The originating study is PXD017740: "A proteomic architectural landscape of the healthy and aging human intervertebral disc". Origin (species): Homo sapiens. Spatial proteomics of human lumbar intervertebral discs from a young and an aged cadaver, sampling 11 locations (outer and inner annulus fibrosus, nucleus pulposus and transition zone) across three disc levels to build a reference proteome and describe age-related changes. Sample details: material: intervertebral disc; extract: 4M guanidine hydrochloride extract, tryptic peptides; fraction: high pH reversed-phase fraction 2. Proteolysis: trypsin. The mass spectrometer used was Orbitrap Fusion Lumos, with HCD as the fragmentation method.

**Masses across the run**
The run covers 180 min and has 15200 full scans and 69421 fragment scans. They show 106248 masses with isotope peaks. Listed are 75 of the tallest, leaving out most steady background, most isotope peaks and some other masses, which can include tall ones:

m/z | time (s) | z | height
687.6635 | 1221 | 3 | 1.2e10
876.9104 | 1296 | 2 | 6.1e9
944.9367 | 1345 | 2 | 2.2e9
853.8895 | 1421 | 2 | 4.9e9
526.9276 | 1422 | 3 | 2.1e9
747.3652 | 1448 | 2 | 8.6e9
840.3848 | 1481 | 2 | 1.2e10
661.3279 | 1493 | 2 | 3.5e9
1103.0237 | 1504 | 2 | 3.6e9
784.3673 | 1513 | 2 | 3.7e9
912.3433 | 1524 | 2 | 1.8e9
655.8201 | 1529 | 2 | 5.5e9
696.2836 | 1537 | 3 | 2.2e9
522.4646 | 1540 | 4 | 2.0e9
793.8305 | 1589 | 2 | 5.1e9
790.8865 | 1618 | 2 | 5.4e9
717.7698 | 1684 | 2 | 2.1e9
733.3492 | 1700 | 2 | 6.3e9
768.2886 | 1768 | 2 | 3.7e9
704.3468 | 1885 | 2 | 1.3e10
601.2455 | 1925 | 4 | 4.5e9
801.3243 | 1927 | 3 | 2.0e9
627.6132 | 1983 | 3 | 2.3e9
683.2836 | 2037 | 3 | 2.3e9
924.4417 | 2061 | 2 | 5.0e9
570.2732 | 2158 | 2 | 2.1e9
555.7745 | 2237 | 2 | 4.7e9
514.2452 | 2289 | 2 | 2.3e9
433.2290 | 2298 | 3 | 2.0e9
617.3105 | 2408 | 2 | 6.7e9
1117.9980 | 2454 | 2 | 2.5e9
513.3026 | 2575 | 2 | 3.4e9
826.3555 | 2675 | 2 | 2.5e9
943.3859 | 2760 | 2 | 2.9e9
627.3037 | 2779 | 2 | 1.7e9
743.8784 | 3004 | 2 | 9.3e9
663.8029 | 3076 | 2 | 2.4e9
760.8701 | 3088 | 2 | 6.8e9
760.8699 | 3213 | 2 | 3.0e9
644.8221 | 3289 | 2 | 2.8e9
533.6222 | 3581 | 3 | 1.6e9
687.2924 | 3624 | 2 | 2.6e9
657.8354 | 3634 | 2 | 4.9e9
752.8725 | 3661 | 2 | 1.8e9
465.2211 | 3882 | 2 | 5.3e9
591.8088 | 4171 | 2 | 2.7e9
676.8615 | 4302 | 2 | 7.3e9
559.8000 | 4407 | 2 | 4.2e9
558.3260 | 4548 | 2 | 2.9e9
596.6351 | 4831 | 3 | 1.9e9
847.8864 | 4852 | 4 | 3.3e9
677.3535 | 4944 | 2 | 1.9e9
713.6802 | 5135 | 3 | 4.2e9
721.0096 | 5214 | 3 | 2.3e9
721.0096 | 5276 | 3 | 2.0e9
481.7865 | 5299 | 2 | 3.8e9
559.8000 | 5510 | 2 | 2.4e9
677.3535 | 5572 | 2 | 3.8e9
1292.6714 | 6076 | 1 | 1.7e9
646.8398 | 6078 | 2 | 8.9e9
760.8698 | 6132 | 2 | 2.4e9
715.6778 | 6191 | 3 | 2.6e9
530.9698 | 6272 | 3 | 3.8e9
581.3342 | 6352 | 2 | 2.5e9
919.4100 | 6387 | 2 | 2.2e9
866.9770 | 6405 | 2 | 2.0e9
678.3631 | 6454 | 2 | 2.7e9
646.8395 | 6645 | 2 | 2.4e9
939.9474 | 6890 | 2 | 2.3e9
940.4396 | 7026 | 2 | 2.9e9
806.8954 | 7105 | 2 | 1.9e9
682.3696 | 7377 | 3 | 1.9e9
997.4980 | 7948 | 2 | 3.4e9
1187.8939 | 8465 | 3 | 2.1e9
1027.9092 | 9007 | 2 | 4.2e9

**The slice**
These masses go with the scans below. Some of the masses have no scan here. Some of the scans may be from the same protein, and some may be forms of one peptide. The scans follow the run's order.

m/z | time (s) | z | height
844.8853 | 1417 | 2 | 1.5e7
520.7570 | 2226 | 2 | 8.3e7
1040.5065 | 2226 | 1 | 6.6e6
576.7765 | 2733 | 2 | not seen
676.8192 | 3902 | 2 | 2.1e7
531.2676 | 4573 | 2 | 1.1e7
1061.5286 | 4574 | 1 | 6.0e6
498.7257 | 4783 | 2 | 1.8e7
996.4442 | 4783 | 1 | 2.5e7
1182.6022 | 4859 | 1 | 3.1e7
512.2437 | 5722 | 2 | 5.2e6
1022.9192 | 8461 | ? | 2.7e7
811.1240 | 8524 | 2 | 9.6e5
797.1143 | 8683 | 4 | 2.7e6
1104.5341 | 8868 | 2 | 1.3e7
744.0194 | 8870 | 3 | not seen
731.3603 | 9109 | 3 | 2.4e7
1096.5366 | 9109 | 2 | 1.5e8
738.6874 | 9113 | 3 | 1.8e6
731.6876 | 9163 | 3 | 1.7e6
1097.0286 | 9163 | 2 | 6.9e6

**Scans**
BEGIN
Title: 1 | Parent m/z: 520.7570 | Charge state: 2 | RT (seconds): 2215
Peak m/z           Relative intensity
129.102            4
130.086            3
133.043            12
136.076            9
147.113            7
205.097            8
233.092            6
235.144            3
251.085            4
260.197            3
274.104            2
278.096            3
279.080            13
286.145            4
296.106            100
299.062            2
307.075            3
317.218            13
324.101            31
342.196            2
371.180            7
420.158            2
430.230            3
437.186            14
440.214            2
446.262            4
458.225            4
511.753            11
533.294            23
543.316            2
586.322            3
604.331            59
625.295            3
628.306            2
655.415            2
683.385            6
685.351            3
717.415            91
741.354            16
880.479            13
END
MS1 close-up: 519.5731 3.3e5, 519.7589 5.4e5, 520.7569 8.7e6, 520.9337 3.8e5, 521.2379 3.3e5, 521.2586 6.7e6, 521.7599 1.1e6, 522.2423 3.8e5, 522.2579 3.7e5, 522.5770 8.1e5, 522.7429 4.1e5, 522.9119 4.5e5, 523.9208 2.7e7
Peak identities:
m/z 147.113: y1 +K
m/z 260.197: y2 +L
m/z 317.218: y3 +G
m/z 446.262: y4 +E
m/z 533.294: y5 +S
m/z 604.331: y6 +A
m/z 717.415: y7 +L
m/z 880.479: y8 +Y
m/z 324.101: b2 +C(+57.02)Y
m/z 437.186: b3 +L
m/z 129.102: y1-H2O
m/z 130.086: y1-NH3
m/z 586.322: y6-H2O
m/z 133.043: a1
m/z 296.106: a2
m/z 511.753: precursor-H2O++
m/z 274.104: int SEG
m/z 136.076: immonium Y
Hits: {"C(+57.02)YLASEGLK": "99%"}
From: C-type lectin domain family 3 member A (CLEC3A, O75596)

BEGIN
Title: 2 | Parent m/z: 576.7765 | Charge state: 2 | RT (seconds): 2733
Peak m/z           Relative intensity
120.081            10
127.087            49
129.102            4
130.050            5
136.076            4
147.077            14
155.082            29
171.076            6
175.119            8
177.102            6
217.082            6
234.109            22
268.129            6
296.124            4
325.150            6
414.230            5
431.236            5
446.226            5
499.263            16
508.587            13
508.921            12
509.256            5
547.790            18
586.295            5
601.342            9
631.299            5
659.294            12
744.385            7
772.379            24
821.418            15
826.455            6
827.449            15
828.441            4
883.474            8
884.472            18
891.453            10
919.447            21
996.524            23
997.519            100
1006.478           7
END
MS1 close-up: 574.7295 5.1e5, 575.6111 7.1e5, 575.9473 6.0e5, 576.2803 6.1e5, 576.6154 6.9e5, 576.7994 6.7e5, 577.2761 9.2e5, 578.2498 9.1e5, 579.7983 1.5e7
Peak identities:
m/z 147.077: y1 +Q
m/z 234.109: y2 +S
m/z 659.294: b5
m/z 772.379: b6 +L
m/z 919.447: b7 +F
m/z 1006.478: b8 +S
m/z 130.050: y1-NH3
m/z 217.082: y2-NH3
m/z 631.299: a5
m/z 744.385: a6
m/z 891.453: a7
m/z 120.081: immonium F
Hits: {"RENC(+57.02)VLFSQ": "98%"}
From: C-type lectin domain family 3 member A (CLEC3A, O75596)

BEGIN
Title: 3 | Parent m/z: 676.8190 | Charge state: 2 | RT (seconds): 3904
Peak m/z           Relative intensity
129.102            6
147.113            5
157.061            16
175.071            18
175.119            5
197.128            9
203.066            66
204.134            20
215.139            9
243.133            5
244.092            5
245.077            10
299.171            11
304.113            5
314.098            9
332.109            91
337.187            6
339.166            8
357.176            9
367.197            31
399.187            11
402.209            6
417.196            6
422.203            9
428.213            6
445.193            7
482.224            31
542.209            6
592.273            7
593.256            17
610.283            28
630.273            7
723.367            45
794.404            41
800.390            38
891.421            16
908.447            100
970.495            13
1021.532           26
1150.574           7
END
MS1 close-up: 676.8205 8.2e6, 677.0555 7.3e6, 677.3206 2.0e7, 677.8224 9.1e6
Peak identities:
m/z 147.113: y1 +K
m/z 204.134: y2 +G
m/z 367.197: y3 +Y
m/z 482.224: y4 +D
m/z 610.283: y5 +Q
m/z 723.367: y6 +L
m/z 794.404: y7 +A
m/z 908.447: y8 +N
m/z 1021.532: y9 +I
m/z 1150.574: y10 +E
m/z 203.066: b2 +SD
m/z 332.109: b3 +E
m/z 445.193: b4 +I
m/z 630.273: b6 +NA
m/z 129.102: y1-H2O
m/z 592.273: y5-H2O
m/z 593.256: y5-NH3
m/z 891.421: y8-NH3
m/z 314.098: b3-H2O
m/z 542.209: b5-NH3
m/z 175.071: a2
m/z 304.113: a3
m/z 417.196: a4
m/z 215.139: int EI-CO
m/z 243.133: int EI
m/z 244.092: int QD
m/z 245.077: int DE
m/z 299.171: int INA
m/z 339.166: int EIN-H2O
m/z 357.176: int EIN
m/z 428.213: int EINA
Hits: {"SDEINALQDYGK": "99%"}
From: C-type lectin domain family 3 member A (CLEC3A, O75596)

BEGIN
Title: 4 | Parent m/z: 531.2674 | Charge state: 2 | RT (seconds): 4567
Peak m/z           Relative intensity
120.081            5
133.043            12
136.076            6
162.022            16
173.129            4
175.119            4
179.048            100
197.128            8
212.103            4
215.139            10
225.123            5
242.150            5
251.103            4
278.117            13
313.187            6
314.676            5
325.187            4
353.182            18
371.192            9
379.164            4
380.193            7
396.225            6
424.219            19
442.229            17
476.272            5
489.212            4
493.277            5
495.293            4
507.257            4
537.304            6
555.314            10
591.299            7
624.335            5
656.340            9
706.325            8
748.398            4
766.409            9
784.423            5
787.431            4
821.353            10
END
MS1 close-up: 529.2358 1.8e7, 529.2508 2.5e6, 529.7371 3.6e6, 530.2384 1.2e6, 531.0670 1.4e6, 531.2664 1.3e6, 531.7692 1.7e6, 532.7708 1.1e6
Peak identities:
m/z 179.048: y1 +C(+57.02)
m/z 278.117: y2 +V
m/z 379.164: y3 +T
m/z 371.192: b3 +EIQ
m/z 442.229: b4 +A
m/z 555.314: b5 +L
m/z 784.423: b7 +QT
m/z 489.212: y4-H2O
m/z 225.123: b2-H2O
m/z 353.182: b3-H2O
m/z 424.219: b4-H2O
m/z 537.304: b5-H2O
m/z 766.409: b7-H2O
m/z 215.139: a2
m/z 242.150: int IQ
m/z 313.187: int IQA
m/z 133.043: immonium C(cam)
Hits: {"EIQALQTVC(+57.02)": "99%"}
From: C-type lectin domain family 3 member A (CLEC3A, O75596)

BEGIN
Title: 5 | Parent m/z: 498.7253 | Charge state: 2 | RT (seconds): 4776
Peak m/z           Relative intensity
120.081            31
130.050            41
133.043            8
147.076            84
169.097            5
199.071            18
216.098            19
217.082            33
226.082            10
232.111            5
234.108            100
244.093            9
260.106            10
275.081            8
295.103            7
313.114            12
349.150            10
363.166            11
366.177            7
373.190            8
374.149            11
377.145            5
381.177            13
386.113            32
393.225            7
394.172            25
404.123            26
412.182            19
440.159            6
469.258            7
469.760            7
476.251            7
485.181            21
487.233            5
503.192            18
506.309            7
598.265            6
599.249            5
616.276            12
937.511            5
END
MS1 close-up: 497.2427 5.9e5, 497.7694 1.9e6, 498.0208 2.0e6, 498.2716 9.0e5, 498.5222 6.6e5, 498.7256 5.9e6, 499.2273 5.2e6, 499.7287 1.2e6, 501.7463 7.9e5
Against scan 2, the neutral mass is about 156.10 Da lighter. The peaks in common include scan 2's y1 and y2. Moved by the same mass: scan 2's b5 to 503.192 (b4 here), b6 to 616.276 (b5 here).
Peak identities:
m/z 147.076: y1 +Q
m/z 234.108: y2 +S
m/z 381.177: y3 +F
m/z 244.093: b2 +EN
m/z 404.123: b3 +C(+57.02)
m/z 503.192: b4 +V
m/z 616.276: b5 +L
m/z 130.050: y1-NH3
m/z 217.082: y2-NH3
m/z 363.166: y3-H2O
m/z 476.251: y4-H2O
m/z 226.082: b2-H2O
m/z 386.113: b3-H2O
m/z 485.181: b4-H2O
m/z 598.265: b5-H2O
m/z 599.249: b5-NH3
m/z 216.098: a2
m/z 232.111: int C(+57.02)V-CO
m/z 260.106: int C(+57.02)V
m/z 275.081: int NC(+57.02)
m/z 373.190: int C(+57.02)VL
m/z 374.149: int NC(+57.02)V
m/z 487.233: int NC(+57.02)VL
m/z 120.081: immonium F
m/z 133.043: immonium C(cam)
Hits: {"ENC(+57.02)VLFSQ": "99%"}
From: C-type lectin domain family 3 member A (CLEC3A, O75596)

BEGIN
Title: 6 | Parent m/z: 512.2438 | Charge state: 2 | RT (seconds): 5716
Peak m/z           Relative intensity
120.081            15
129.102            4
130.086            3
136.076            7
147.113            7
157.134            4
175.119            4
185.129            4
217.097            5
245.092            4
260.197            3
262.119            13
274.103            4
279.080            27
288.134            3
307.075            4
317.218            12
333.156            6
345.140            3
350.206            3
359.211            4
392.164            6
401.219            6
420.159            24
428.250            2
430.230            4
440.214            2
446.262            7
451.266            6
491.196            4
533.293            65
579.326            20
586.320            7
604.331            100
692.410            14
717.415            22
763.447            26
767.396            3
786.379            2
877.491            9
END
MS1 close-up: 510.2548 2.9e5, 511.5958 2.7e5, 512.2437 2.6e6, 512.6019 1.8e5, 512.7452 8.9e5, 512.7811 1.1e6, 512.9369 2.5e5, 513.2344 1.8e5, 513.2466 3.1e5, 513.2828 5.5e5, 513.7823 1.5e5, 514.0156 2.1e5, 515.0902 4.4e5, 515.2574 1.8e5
Relative to scan 1, the neutral mass is about 17.03 Da lighter. Shared peaks include scan 1's y1, y2, y3, y4, y5, y6 and y7. Moved by the same mass: that scan's b2 to 307.075, b3 to 420.159.
Peak identities:
m/z 147.113: y1 +K
m/z 260.197: y2 +L
m/z 317.218: y3 +G
m/z 446.262: y4 +E
m/z 533.293: y5 +S
m/z 604.331: y6 +A
m/z 717.415: y7 +L
m/z 359.211: y7++
m/z 307.075: b2 +C(+39.99)Y
m/z 420.159: b3 +L
m/z 491.196: b4 +A
m/z 129.102: y1-H2O
m/z 130.086: y1-NH3
m/z 428.250: y4-H2O
m/z 586.320: y6-H2O
m/z 350.206: y7-H2O++
m/z 279.080: a2
m/z 392.164: a3
m/z 157.134: int LA-CO
m/z 185.129: int LA
m/z 274.103: int SEG
m/z 345.140: int ASEG
m/z 136.076: immonium Y
Hits: {"C(+39.99)YLASEGLK": "75%", "something unlisted": "25%"}
From: C-type lectin domain family 3 member A (CLEC3A, O75596), if the peptide is right

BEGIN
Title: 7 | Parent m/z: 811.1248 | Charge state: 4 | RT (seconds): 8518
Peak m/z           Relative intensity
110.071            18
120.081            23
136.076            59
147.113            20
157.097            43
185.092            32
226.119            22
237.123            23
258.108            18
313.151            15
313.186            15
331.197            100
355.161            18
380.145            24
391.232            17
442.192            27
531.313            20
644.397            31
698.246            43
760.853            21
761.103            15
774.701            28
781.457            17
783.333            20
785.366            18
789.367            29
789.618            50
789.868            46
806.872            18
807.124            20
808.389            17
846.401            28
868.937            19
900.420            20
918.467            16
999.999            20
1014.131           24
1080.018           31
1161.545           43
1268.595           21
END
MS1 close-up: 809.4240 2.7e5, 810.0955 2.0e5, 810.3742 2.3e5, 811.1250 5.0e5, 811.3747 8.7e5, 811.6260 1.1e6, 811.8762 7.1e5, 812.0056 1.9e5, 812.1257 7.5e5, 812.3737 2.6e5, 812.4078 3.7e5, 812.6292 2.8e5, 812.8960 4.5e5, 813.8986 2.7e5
Peak identities:
m/z 147.113: y1 +K
m/z 331.197: y3 +PS
m/z 531.313: y5 +TV
m/z 644.397: y6 +L
m/z 781.457: y7 +H
m/z 391.232: y7++
m/z 868.937: y15++
m/z 918.467: y16++ +V
m/z 999.999: y17++ +Y
m/z 1080.018: y18++ +C(+57.02)
m/z 1161.545: y19++ +Y
m/z 774.701: y19+++
m/z 1268.595: y21++ +DV
m/z 900.420: y22+++ +Y
m/z 789.367: y26++++
m/z 185.092: b2 +SP
m/z 313.151: b3 +Q
m/z 442.192: b4 +E
m/z 313.186: y3-H2O
m/z 157.097: a2
m/z 806.872: precursor-NH3++++
m/z 226.119: int PQ
m/z 258.108: int QE
m/z 355.161: int PQE
m/z 380.145: int TYD
m/z 110.071: immonium H
m/z 120.081: immonium F
m/z 136.076: immonium Y
m/z 789.618: y26++++ isotope
m/z 789.868: y26++++ 2nd isotope
m/z 807.124: precursor-NH3++++ isotope
Hits: {"SPQETYDVYC(+57.02)YVDH(+57.02)LDGDVFHLTVPSK": "55%", "SPQETYDVYC(+57.02)YVDHLDGD(+57.02)VFHLTVPSK": "5%", "SPQETYDVYC(+57.02)YVDHLD(+57.02)GDVFHLTVPSK": "5%", "something unlisted": "35%"}
From: Versican core protein (VCAN, P13611), if the peptide is right

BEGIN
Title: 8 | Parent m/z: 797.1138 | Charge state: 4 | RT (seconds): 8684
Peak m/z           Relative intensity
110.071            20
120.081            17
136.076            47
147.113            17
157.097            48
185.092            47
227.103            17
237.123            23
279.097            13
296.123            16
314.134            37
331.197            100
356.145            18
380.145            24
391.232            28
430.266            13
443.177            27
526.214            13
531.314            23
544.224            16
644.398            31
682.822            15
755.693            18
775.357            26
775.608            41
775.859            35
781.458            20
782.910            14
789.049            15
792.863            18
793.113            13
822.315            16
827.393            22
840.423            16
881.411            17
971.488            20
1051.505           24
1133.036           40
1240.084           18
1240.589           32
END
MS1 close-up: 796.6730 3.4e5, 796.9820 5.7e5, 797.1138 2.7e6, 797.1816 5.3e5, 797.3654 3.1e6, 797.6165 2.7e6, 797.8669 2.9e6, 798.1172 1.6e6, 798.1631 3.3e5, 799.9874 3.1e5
Peak identities:
m/z 147.113: y1 +K
m/z 331.197: y3 +PS
m/z 430.266: y4 +V
m/z 531.314: y5 +T
m/z 644.398: y6 +L
m/z 781.458: y7 +H
m/z 391.232: y7++
m/z 782.910: y14++
m/z 840.423: y15++ +D
m/z 971.488: y17++ +YV
m/z 1051.505: y18++ +C(+57.02)
m/z 1133.036: y19++ +Y
m/z 755.693: y19+++
m/z 1240.084: y21++ +DV
m/z 881.411: y22+++ +Y
m/z 775.357: y26++++
m/z 185.092: b2 +SP
m/z 314.134: b3 +Q(+0.98)
m/z 443.177: b4 +E
m/z 544.224: b5 +T
m/z 822.315: b7 +YD
m/z 296.123: b3-H2O
m/z 526.214: b5-H2O
m/z 157.097: a2
m/z 792.863: precursor-NH3++++
m/z 227.103: int PQ(+0.98)
m/z 279.097: int YD
m/z 356.145: int PQ(+0.98)E
m/z 380.145: int TYD
m/z 110.071: immonium H
m/z 120.081: immonium F
m/z 136.076: immonium Y
m/z 775.608: y26++++ isotope
m/z 775.859: y26++++ 2nd isotope
m/z 793.113: precursor-NH3++++ isotope
m/z 1240.589: y21++ isotope
Hits: {"SPQ(+0.98)ETYDVYC(+57.02)YVDHLDGDVFHLTVPSK": "99%"}
From: Versican core protein (VCAN, P13611)

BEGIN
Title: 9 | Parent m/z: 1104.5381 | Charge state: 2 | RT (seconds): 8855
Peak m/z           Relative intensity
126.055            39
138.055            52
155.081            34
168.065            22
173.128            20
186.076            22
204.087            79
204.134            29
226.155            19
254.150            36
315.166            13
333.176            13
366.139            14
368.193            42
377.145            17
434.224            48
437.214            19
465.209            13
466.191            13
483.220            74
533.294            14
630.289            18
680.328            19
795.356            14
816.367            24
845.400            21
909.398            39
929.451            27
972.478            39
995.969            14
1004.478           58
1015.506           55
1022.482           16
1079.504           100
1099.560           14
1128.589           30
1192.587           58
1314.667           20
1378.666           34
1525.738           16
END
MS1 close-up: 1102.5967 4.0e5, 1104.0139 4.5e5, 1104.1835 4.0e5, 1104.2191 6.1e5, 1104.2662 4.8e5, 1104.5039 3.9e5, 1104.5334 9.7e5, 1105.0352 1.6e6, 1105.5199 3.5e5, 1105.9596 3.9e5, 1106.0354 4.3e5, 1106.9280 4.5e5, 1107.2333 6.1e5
Peak identities:
m/z 204.134: y2 +GK
m/z 333.176: y3 +E
m/z 434.224: y4 +T
m/z 533.294: y5 +V
m/z 680.328: y6 +M(+15.99)
m/z 795.356: y7 +D
m/z 909.398: y8 +N
m/z 1022.482: y9 +I
m/z 1079.504: y10 +G
m/z 1192.587: y11 +L
m/z 1378.666: y12 +W
m/z 1525.738: y13 +F
m/z 1004.478: y18++
m/z 315.166: y3-H2O
m/z 845.400: y8-CH4SO
m/z 1015.506: y10-CH4SO
m/z 1128.589: y11-CH4SO
m/z 1314.667: y12-CH4SO
m/z 972.478: y18-CH4SO++
m/z 995.969: y18-NH3++
m/z 173.128: a2
m/z 155.081: int PG
m/z 254.150: int PGV
m/z 368.193: int PGVN
m/z 377.145: int NDF
m/z 483.220: int PGVND
m/z 630.289: int PGVNDF
Hits: {"SLPGVNDFWLGINDM(+15.99)VTEGK": "99%"}
From: C-type lectin domain family 3 member A (CLEC3A, O75596)

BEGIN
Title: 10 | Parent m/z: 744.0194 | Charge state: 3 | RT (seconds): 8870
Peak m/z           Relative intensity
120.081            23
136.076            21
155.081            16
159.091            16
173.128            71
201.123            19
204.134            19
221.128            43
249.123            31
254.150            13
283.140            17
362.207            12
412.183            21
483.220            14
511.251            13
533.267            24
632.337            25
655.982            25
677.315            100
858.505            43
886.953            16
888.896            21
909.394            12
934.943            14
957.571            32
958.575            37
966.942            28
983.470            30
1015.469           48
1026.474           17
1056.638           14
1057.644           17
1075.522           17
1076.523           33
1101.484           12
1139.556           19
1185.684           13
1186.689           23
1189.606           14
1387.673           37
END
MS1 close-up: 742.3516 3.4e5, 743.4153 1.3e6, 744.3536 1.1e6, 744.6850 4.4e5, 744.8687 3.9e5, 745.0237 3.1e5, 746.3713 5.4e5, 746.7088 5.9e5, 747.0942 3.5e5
Peak identities:
m/z 204.134: y2 +GK
m/z 1101.484: y10
m/z 888.896: y15++
m/z 966.942: y17++ +GV
m/z 1015.469: y18++ +P
m/z 677.315: y18+++
m/z 201.123: b2 +SL
m/z 934.943: y17-CH4SO++
m/z 983.470: y18-CH4SO++
m/z 173.128: a2
m/z 254.150: int PGV
m/z 483.220: int PGVND
m/z 120.081: immonium F
m/z 159.091: immonium W
Hits: {"SLPGVNDFWLGINDM(+15.99)VTEGK with a sodium ion in place of a proton (+21.982 Da) (unlocalised)": "40%", "something unlisted": "60%"}
From: C-type lectin domain family 3 member A (CLEC3A, O75596), if the peptide is right

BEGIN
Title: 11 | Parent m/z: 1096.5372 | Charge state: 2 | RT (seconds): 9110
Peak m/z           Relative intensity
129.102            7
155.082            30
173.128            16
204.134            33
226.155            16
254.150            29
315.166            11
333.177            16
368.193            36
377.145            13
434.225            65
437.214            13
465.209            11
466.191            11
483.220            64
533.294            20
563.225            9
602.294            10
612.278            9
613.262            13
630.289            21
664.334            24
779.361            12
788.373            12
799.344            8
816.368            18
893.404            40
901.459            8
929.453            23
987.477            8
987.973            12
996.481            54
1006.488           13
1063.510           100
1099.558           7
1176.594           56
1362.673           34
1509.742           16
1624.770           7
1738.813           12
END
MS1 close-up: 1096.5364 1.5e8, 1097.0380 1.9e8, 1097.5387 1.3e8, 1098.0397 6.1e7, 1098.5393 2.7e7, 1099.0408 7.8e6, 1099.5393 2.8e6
Relative to scan 9, the neutral mass is about 16.00 Da lighter. The peaks in common include that scan's y2, y3, y4 and y5. Moved by the same mass: scan 9's y6 to 664.334, y7 to 779.361, y8 to 893.404, y9 to 1006.488, y10 to 1063.510.
Peak identities:
m/z 204.134: y2 +GK
m/z 333.177: y3 +E
m/z 434.225: y4 +T
m/z 533.294: y5 +V
m/z 664.334: y6 +M
m/z 779.361: y7 +D
m/z 893.404: y8 +N
m/z 1006.488: y9 +I
m/z 1063.510: y10 +G
m/z 1176.594: y11 +L
m/z 1362.673: y12 +W
m/z 1509.742: y13 +F
m/z 1624.770: y14 +D
m/z 1738.813: y15 +N
m/z 996.481: y18++ +PGV
m/z 129.102: y1-H2O
m/z 315.166: y3-H2O
m/z 987.477: y18-H2O++
m/z 987.973: y18-NH3++
m/z 173.128: a2
m/z 155.082: int PG
m/z 254.150: int PGV
m/z 368.193: int PGVN
m/z 377.145: int NDF
m/z 483.220: int PGVND
m/z 563.225: int NDFW
m/z 630.289: int PGVNDF
Hits: {"SLPGVNDFWLGINDMVTEGK": "99%"}
From: C-type lectin domain family 3 member A (CLEC3A, O75596)

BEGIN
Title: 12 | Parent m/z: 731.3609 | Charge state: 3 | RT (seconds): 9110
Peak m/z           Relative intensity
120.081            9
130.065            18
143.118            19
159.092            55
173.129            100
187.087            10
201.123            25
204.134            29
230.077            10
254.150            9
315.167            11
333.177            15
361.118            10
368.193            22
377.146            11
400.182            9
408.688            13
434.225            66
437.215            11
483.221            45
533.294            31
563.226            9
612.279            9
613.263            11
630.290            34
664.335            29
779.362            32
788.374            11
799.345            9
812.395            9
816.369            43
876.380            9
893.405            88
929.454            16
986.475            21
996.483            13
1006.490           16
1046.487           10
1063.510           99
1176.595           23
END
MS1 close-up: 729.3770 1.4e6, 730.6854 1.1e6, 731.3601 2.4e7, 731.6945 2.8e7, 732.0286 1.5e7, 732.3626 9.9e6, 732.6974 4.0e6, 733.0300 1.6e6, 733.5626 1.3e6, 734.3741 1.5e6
Same neutral mass as scan 11, in a different charge state and at about the same time. Shared peaks include scan 11's y5, y6, y7, y8, y9, y10, y11 and y18++.
Peak identities:
m/z 204.134: y2 +GK
m/z 333.177: y3 +E
m/z 434.225: y4 +T
m/z 533.294: y5 +V
m/z 664.335: y6 +M
m/z 779.362: y7 +D
m/z 893.405: y8 +N
m/z 1006.490: y9 +I
m/z 1063.510: y10 +G
m/z 1176.595: y11 +L
m/z 996.483: y18++
m/z 201.123: b2 +SL
m/z 315.167: y3-H2O
m/z 876.380: y8-NH3
m/z 1046.487: y10-NH3
m/z 812.395: b8-H2O
m/z 173.129: a2
m/z 230.077: int ND
m/z 254.150: int PGV
m/z 361.118: int NDM
m/z 368.193: int PGVN
m/z 377.146: int NDF
m/z 400.182: int GIND
m/z 483.221: int PGVND
m/z 563.226: int NDFW
m/z 630.290: int PGVNDF
m/z 120.081: immonium F
m/z 159.092: immonium W
Hits: {"SLPGVNDFWLGINDMVTEGK": "99%"}
From: C-type lectin domain family 3 member A (CLEC3A, O75596)

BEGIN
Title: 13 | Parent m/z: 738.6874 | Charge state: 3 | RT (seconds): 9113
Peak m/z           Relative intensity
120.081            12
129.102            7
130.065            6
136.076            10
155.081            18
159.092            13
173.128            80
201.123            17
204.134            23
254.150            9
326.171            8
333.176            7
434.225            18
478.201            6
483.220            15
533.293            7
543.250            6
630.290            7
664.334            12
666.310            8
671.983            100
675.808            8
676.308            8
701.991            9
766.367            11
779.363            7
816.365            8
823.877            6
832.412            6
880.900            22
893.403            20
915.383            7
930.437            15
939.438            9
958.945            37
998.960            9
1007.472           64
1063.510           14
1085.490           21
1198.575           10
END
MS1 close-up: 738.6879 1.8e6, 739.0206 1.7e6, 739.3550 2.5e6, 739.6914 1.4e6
Relative to scan 12, the neutral mass is about 21.98 Da heavier. Shared peaks include that scan's b2, y2, y3, y4, y5 and y6. Shifted by that mass, divided by the ion's charge: scan 12's y8 to 915.383, y10 to 1085.490, y11 to 1198.575, y18++ to 1007.472.
Peak identities:
m/z 204.134: y2 +GK
m/z 333.176: y3 +E
m/z 434.225: y4 +T
m/z 533.293: y5 +V
m/z 664.334: y6 +M
m/z 915.383: y8 +ND(+21.98)
m/z 1085.490: y10 +GI
m/z 543.250: y10++
m/z 1198.575: y11 +L
m/z 766.367: y13++ +FW
m/z 823.877: y14++ +D
m/z 880.900: y15++ +N
m/z 930.437: y16++ +V
m/z 958.945: y17++ +G
m/z 1007.472: y18++ +P
m/z 671.983: y18+++
m/z 201.123: b2 +SL
m/z 129.102: y1-H2O
m/z 998.960: y18-NH3++
m/z 666.310: b7-NH3
m/z 173.128: a2
m/z 155.081: int PG
m/z 254.150: int PGV
m/z 483.220: int PGVND
m/z 630.290: int PGVNDF
m/z 120.081: immonium F
m/z 159.092: immonium W
Hits: {"SLPGVNDFWLGINDMVTEGK with a sodium ion in place of a proton (+21.982 Da) (unlocalised)": "90%"}
From: C-type lectin domain family 3 member A (CLEC3A, O75596)

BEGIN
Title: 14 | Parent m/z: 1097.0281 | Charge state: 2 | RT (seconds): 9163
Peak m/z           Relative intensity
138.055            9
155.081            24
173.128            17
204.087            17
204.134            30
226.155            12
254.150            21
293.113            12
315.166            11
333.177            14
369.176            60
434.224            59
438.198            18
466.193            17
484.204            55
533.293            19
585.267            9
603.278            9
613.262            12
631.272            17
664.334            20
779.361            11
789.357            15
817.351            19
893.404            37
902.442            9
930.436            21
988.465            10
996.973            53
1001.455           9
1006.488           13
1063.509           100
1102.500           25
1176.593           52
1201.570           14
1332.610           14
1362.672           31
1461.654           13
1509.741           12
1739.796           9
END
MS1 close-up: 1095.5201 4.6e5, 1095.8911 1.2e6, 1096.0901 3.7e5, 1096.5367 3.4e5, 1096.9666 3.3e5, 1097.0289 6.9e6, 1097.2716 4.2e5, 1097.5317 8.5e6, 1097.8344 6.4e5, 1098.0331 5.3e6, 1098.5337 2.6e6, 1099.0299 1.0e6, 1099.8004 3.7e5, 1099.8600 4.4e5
Against scan 12, the neutral mass is about 0.98 Da heavier. The peaks in common include that scan's y4, y5, y6, y7, y8, y9, y10 and y11. Shifted by that mass, divided by the ion's charge: that scan's y18++ to 996.973.
Peak identities:
m/z 204.134: y2 +GK
m/z 333.177: y3 +E
m/z 434.224: y4 +T
m/z 533.293: y5 +V
m/z 664.334: y6 +M
m/z 779.361: y7 +D
m/z 893.404: y8 +N
m/z 1006.488: y9 +I
m/z 1063.509: y10 +G
m/z 1176.593: y11 +L
m/z 1362.672: y12 +W
m/z 1509.741: y13 +F
m/z 1739.796: y15 +N(+0.98)D
m/z 996.973: y18++ +PGV
m/z 315.166: y3-H2O
m/z 173.128: a2
m/z 155.081: int PG
m/z 254.150: int PGV
m/z 369.176: int PGVN(+0.98)
m/z 484.204: int PGVN(+0.98)D
m/z 631.272: int PGVN(+0.98)DF
Hits: {"SLPGVN(+0.98)DFWLGINDMVTEGK": "98%"}
From: C-type lectin domain family 3 member A (CLEC3A, O75596)

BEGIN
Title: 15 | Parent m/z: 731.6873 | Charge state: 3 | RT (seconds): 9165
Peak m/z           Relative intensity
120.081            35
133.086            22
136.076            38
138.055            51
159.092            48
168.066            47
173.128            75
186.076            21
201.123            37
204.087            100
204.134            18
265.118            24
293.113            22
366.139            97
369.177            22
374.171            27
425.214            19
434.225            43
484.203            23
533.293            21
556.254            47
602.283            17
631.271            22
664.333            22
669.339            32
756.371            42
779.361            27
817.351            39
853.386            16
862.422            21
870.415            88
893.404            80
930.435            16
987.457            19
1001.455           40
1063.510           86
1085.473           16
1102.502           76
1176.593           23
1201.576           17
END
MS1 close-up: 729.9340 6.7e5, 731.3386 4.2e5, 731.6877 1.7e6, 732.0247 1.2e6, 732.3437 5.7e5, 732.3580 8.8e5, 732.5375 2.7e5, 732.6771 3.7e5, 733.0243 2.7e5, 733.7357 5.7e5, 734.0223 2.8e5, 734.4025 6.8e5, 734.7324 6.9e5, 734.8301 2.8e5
The same neutral mass as scan 14, in a different charge state and at about the same time. Recurring here: scan 14's y2, y4, y5, y6, y7, y8, y10 and y11.
Peak identities:
m/z 204.134: y2 +GK
m/z 434.225: y4 +TE
m/z 533.293: y5 +V
m/z 664.333: y6 +M
m/z 779.361: y7 +D
m/z 893.404: y8 +N
m/z 1063.510: y10 +GI
m/z 1176.593: y11 +L
m/z 201.123: b2 +SL
m/z 173.128: a2
m/z 369.177: int PGVN(+0.98)
m/z 484.203: int PGVN(+0.98)D
m/z 631.271: int PGVN(+0.98)DF
m/z 120.081: immonium F
m/z 159.092: immonium W
Hits: {"SLPGVN(+0.98)DFWLGINDMVTEGK": "90%"}
From: C-type lectin domain family 3 member A (CLEC3A, O75596)

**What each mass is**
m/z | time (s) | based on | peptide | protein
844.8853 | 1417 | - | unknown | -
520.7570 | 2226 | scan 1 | C(+57.02)YLASEGLK | CLEC3A
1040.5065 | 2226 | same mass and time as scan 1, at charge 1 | C(+57.02)YLASEGLK | CLEC3A
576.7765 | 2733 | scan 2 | RENC(+57.02)VLFSQ | CLEC3A
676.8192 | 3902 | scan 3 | SDEINALQDYGK | CLEC3A
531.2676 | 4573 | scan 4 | EIQALQTVC(+57.02) | CLEC3A
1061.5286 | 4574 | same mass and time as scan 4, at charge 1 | EIQALQTVC(+57.02) | CLEC3A
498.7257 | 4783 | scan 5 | ENC(+57.02)VLFSQ | CLEC3A
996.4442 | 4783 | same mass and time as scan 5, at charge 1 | ENC(+57.02)VLFSQ | CLEC3A
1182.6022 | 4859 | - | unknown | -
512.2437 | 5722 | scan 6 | C(+39.99)YLASEGLK (uncertain) | CLEC3A, if the peptide is right
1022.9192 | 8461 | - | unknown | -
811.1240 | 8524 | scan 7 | SPQETYDVYC(+57.02)YVDH(+57.02)LDGDVFHLTVPSK (uncertain) | VCAN, if the peptide is right
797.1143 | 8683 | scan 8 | SPQ(+0.98)ETYDVYC(+57.02)YVDHLDGDVFHLTVPSK | VCAN
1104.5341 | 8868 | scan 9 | SLPGVNDFWLGINDM(+15.99)VTEGK | CLEC3A
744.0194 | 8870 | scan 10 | SLPGVNDFWLGINDM(+15.99)VTEGK, carrying a sodium ion in place of a proton (+21.982 Da) at an undetermined site (only a guess) | CLEC3A, if the peptide is right
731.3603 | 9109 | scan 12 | SLPGVNDFWLGINDMVTEGK | CLEC3A
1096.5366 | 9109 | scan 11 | SLPGVNDFWLGINDMVTEGK | CLEC3A
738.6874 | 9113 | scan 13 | SLPGVNDFWLGINDMVTEGK + a sodium ion in place of a proton (+21.982 Da) (site open) | CLEC3A
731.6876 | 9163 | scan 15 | SLPGVN(+0.98)DFWLGINDMVTEGK | CLEC3A
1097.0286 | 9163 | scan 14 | SLPGVN(+0.98)DFWLGINDMVTEGK | CLEC3A

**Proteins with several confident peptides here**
- Scans 1, 2, 3, 4, 5, 9, 11, 12, 13, 14 and 15: 6 peptides of C-type lectin domain family 3 member A (CLEC3A, O75596). These scans cover residues 60-68, 78-86, 108-119, 121-140 and 164-172 of its 197 residues. Scans 6 and 10 may belong here too.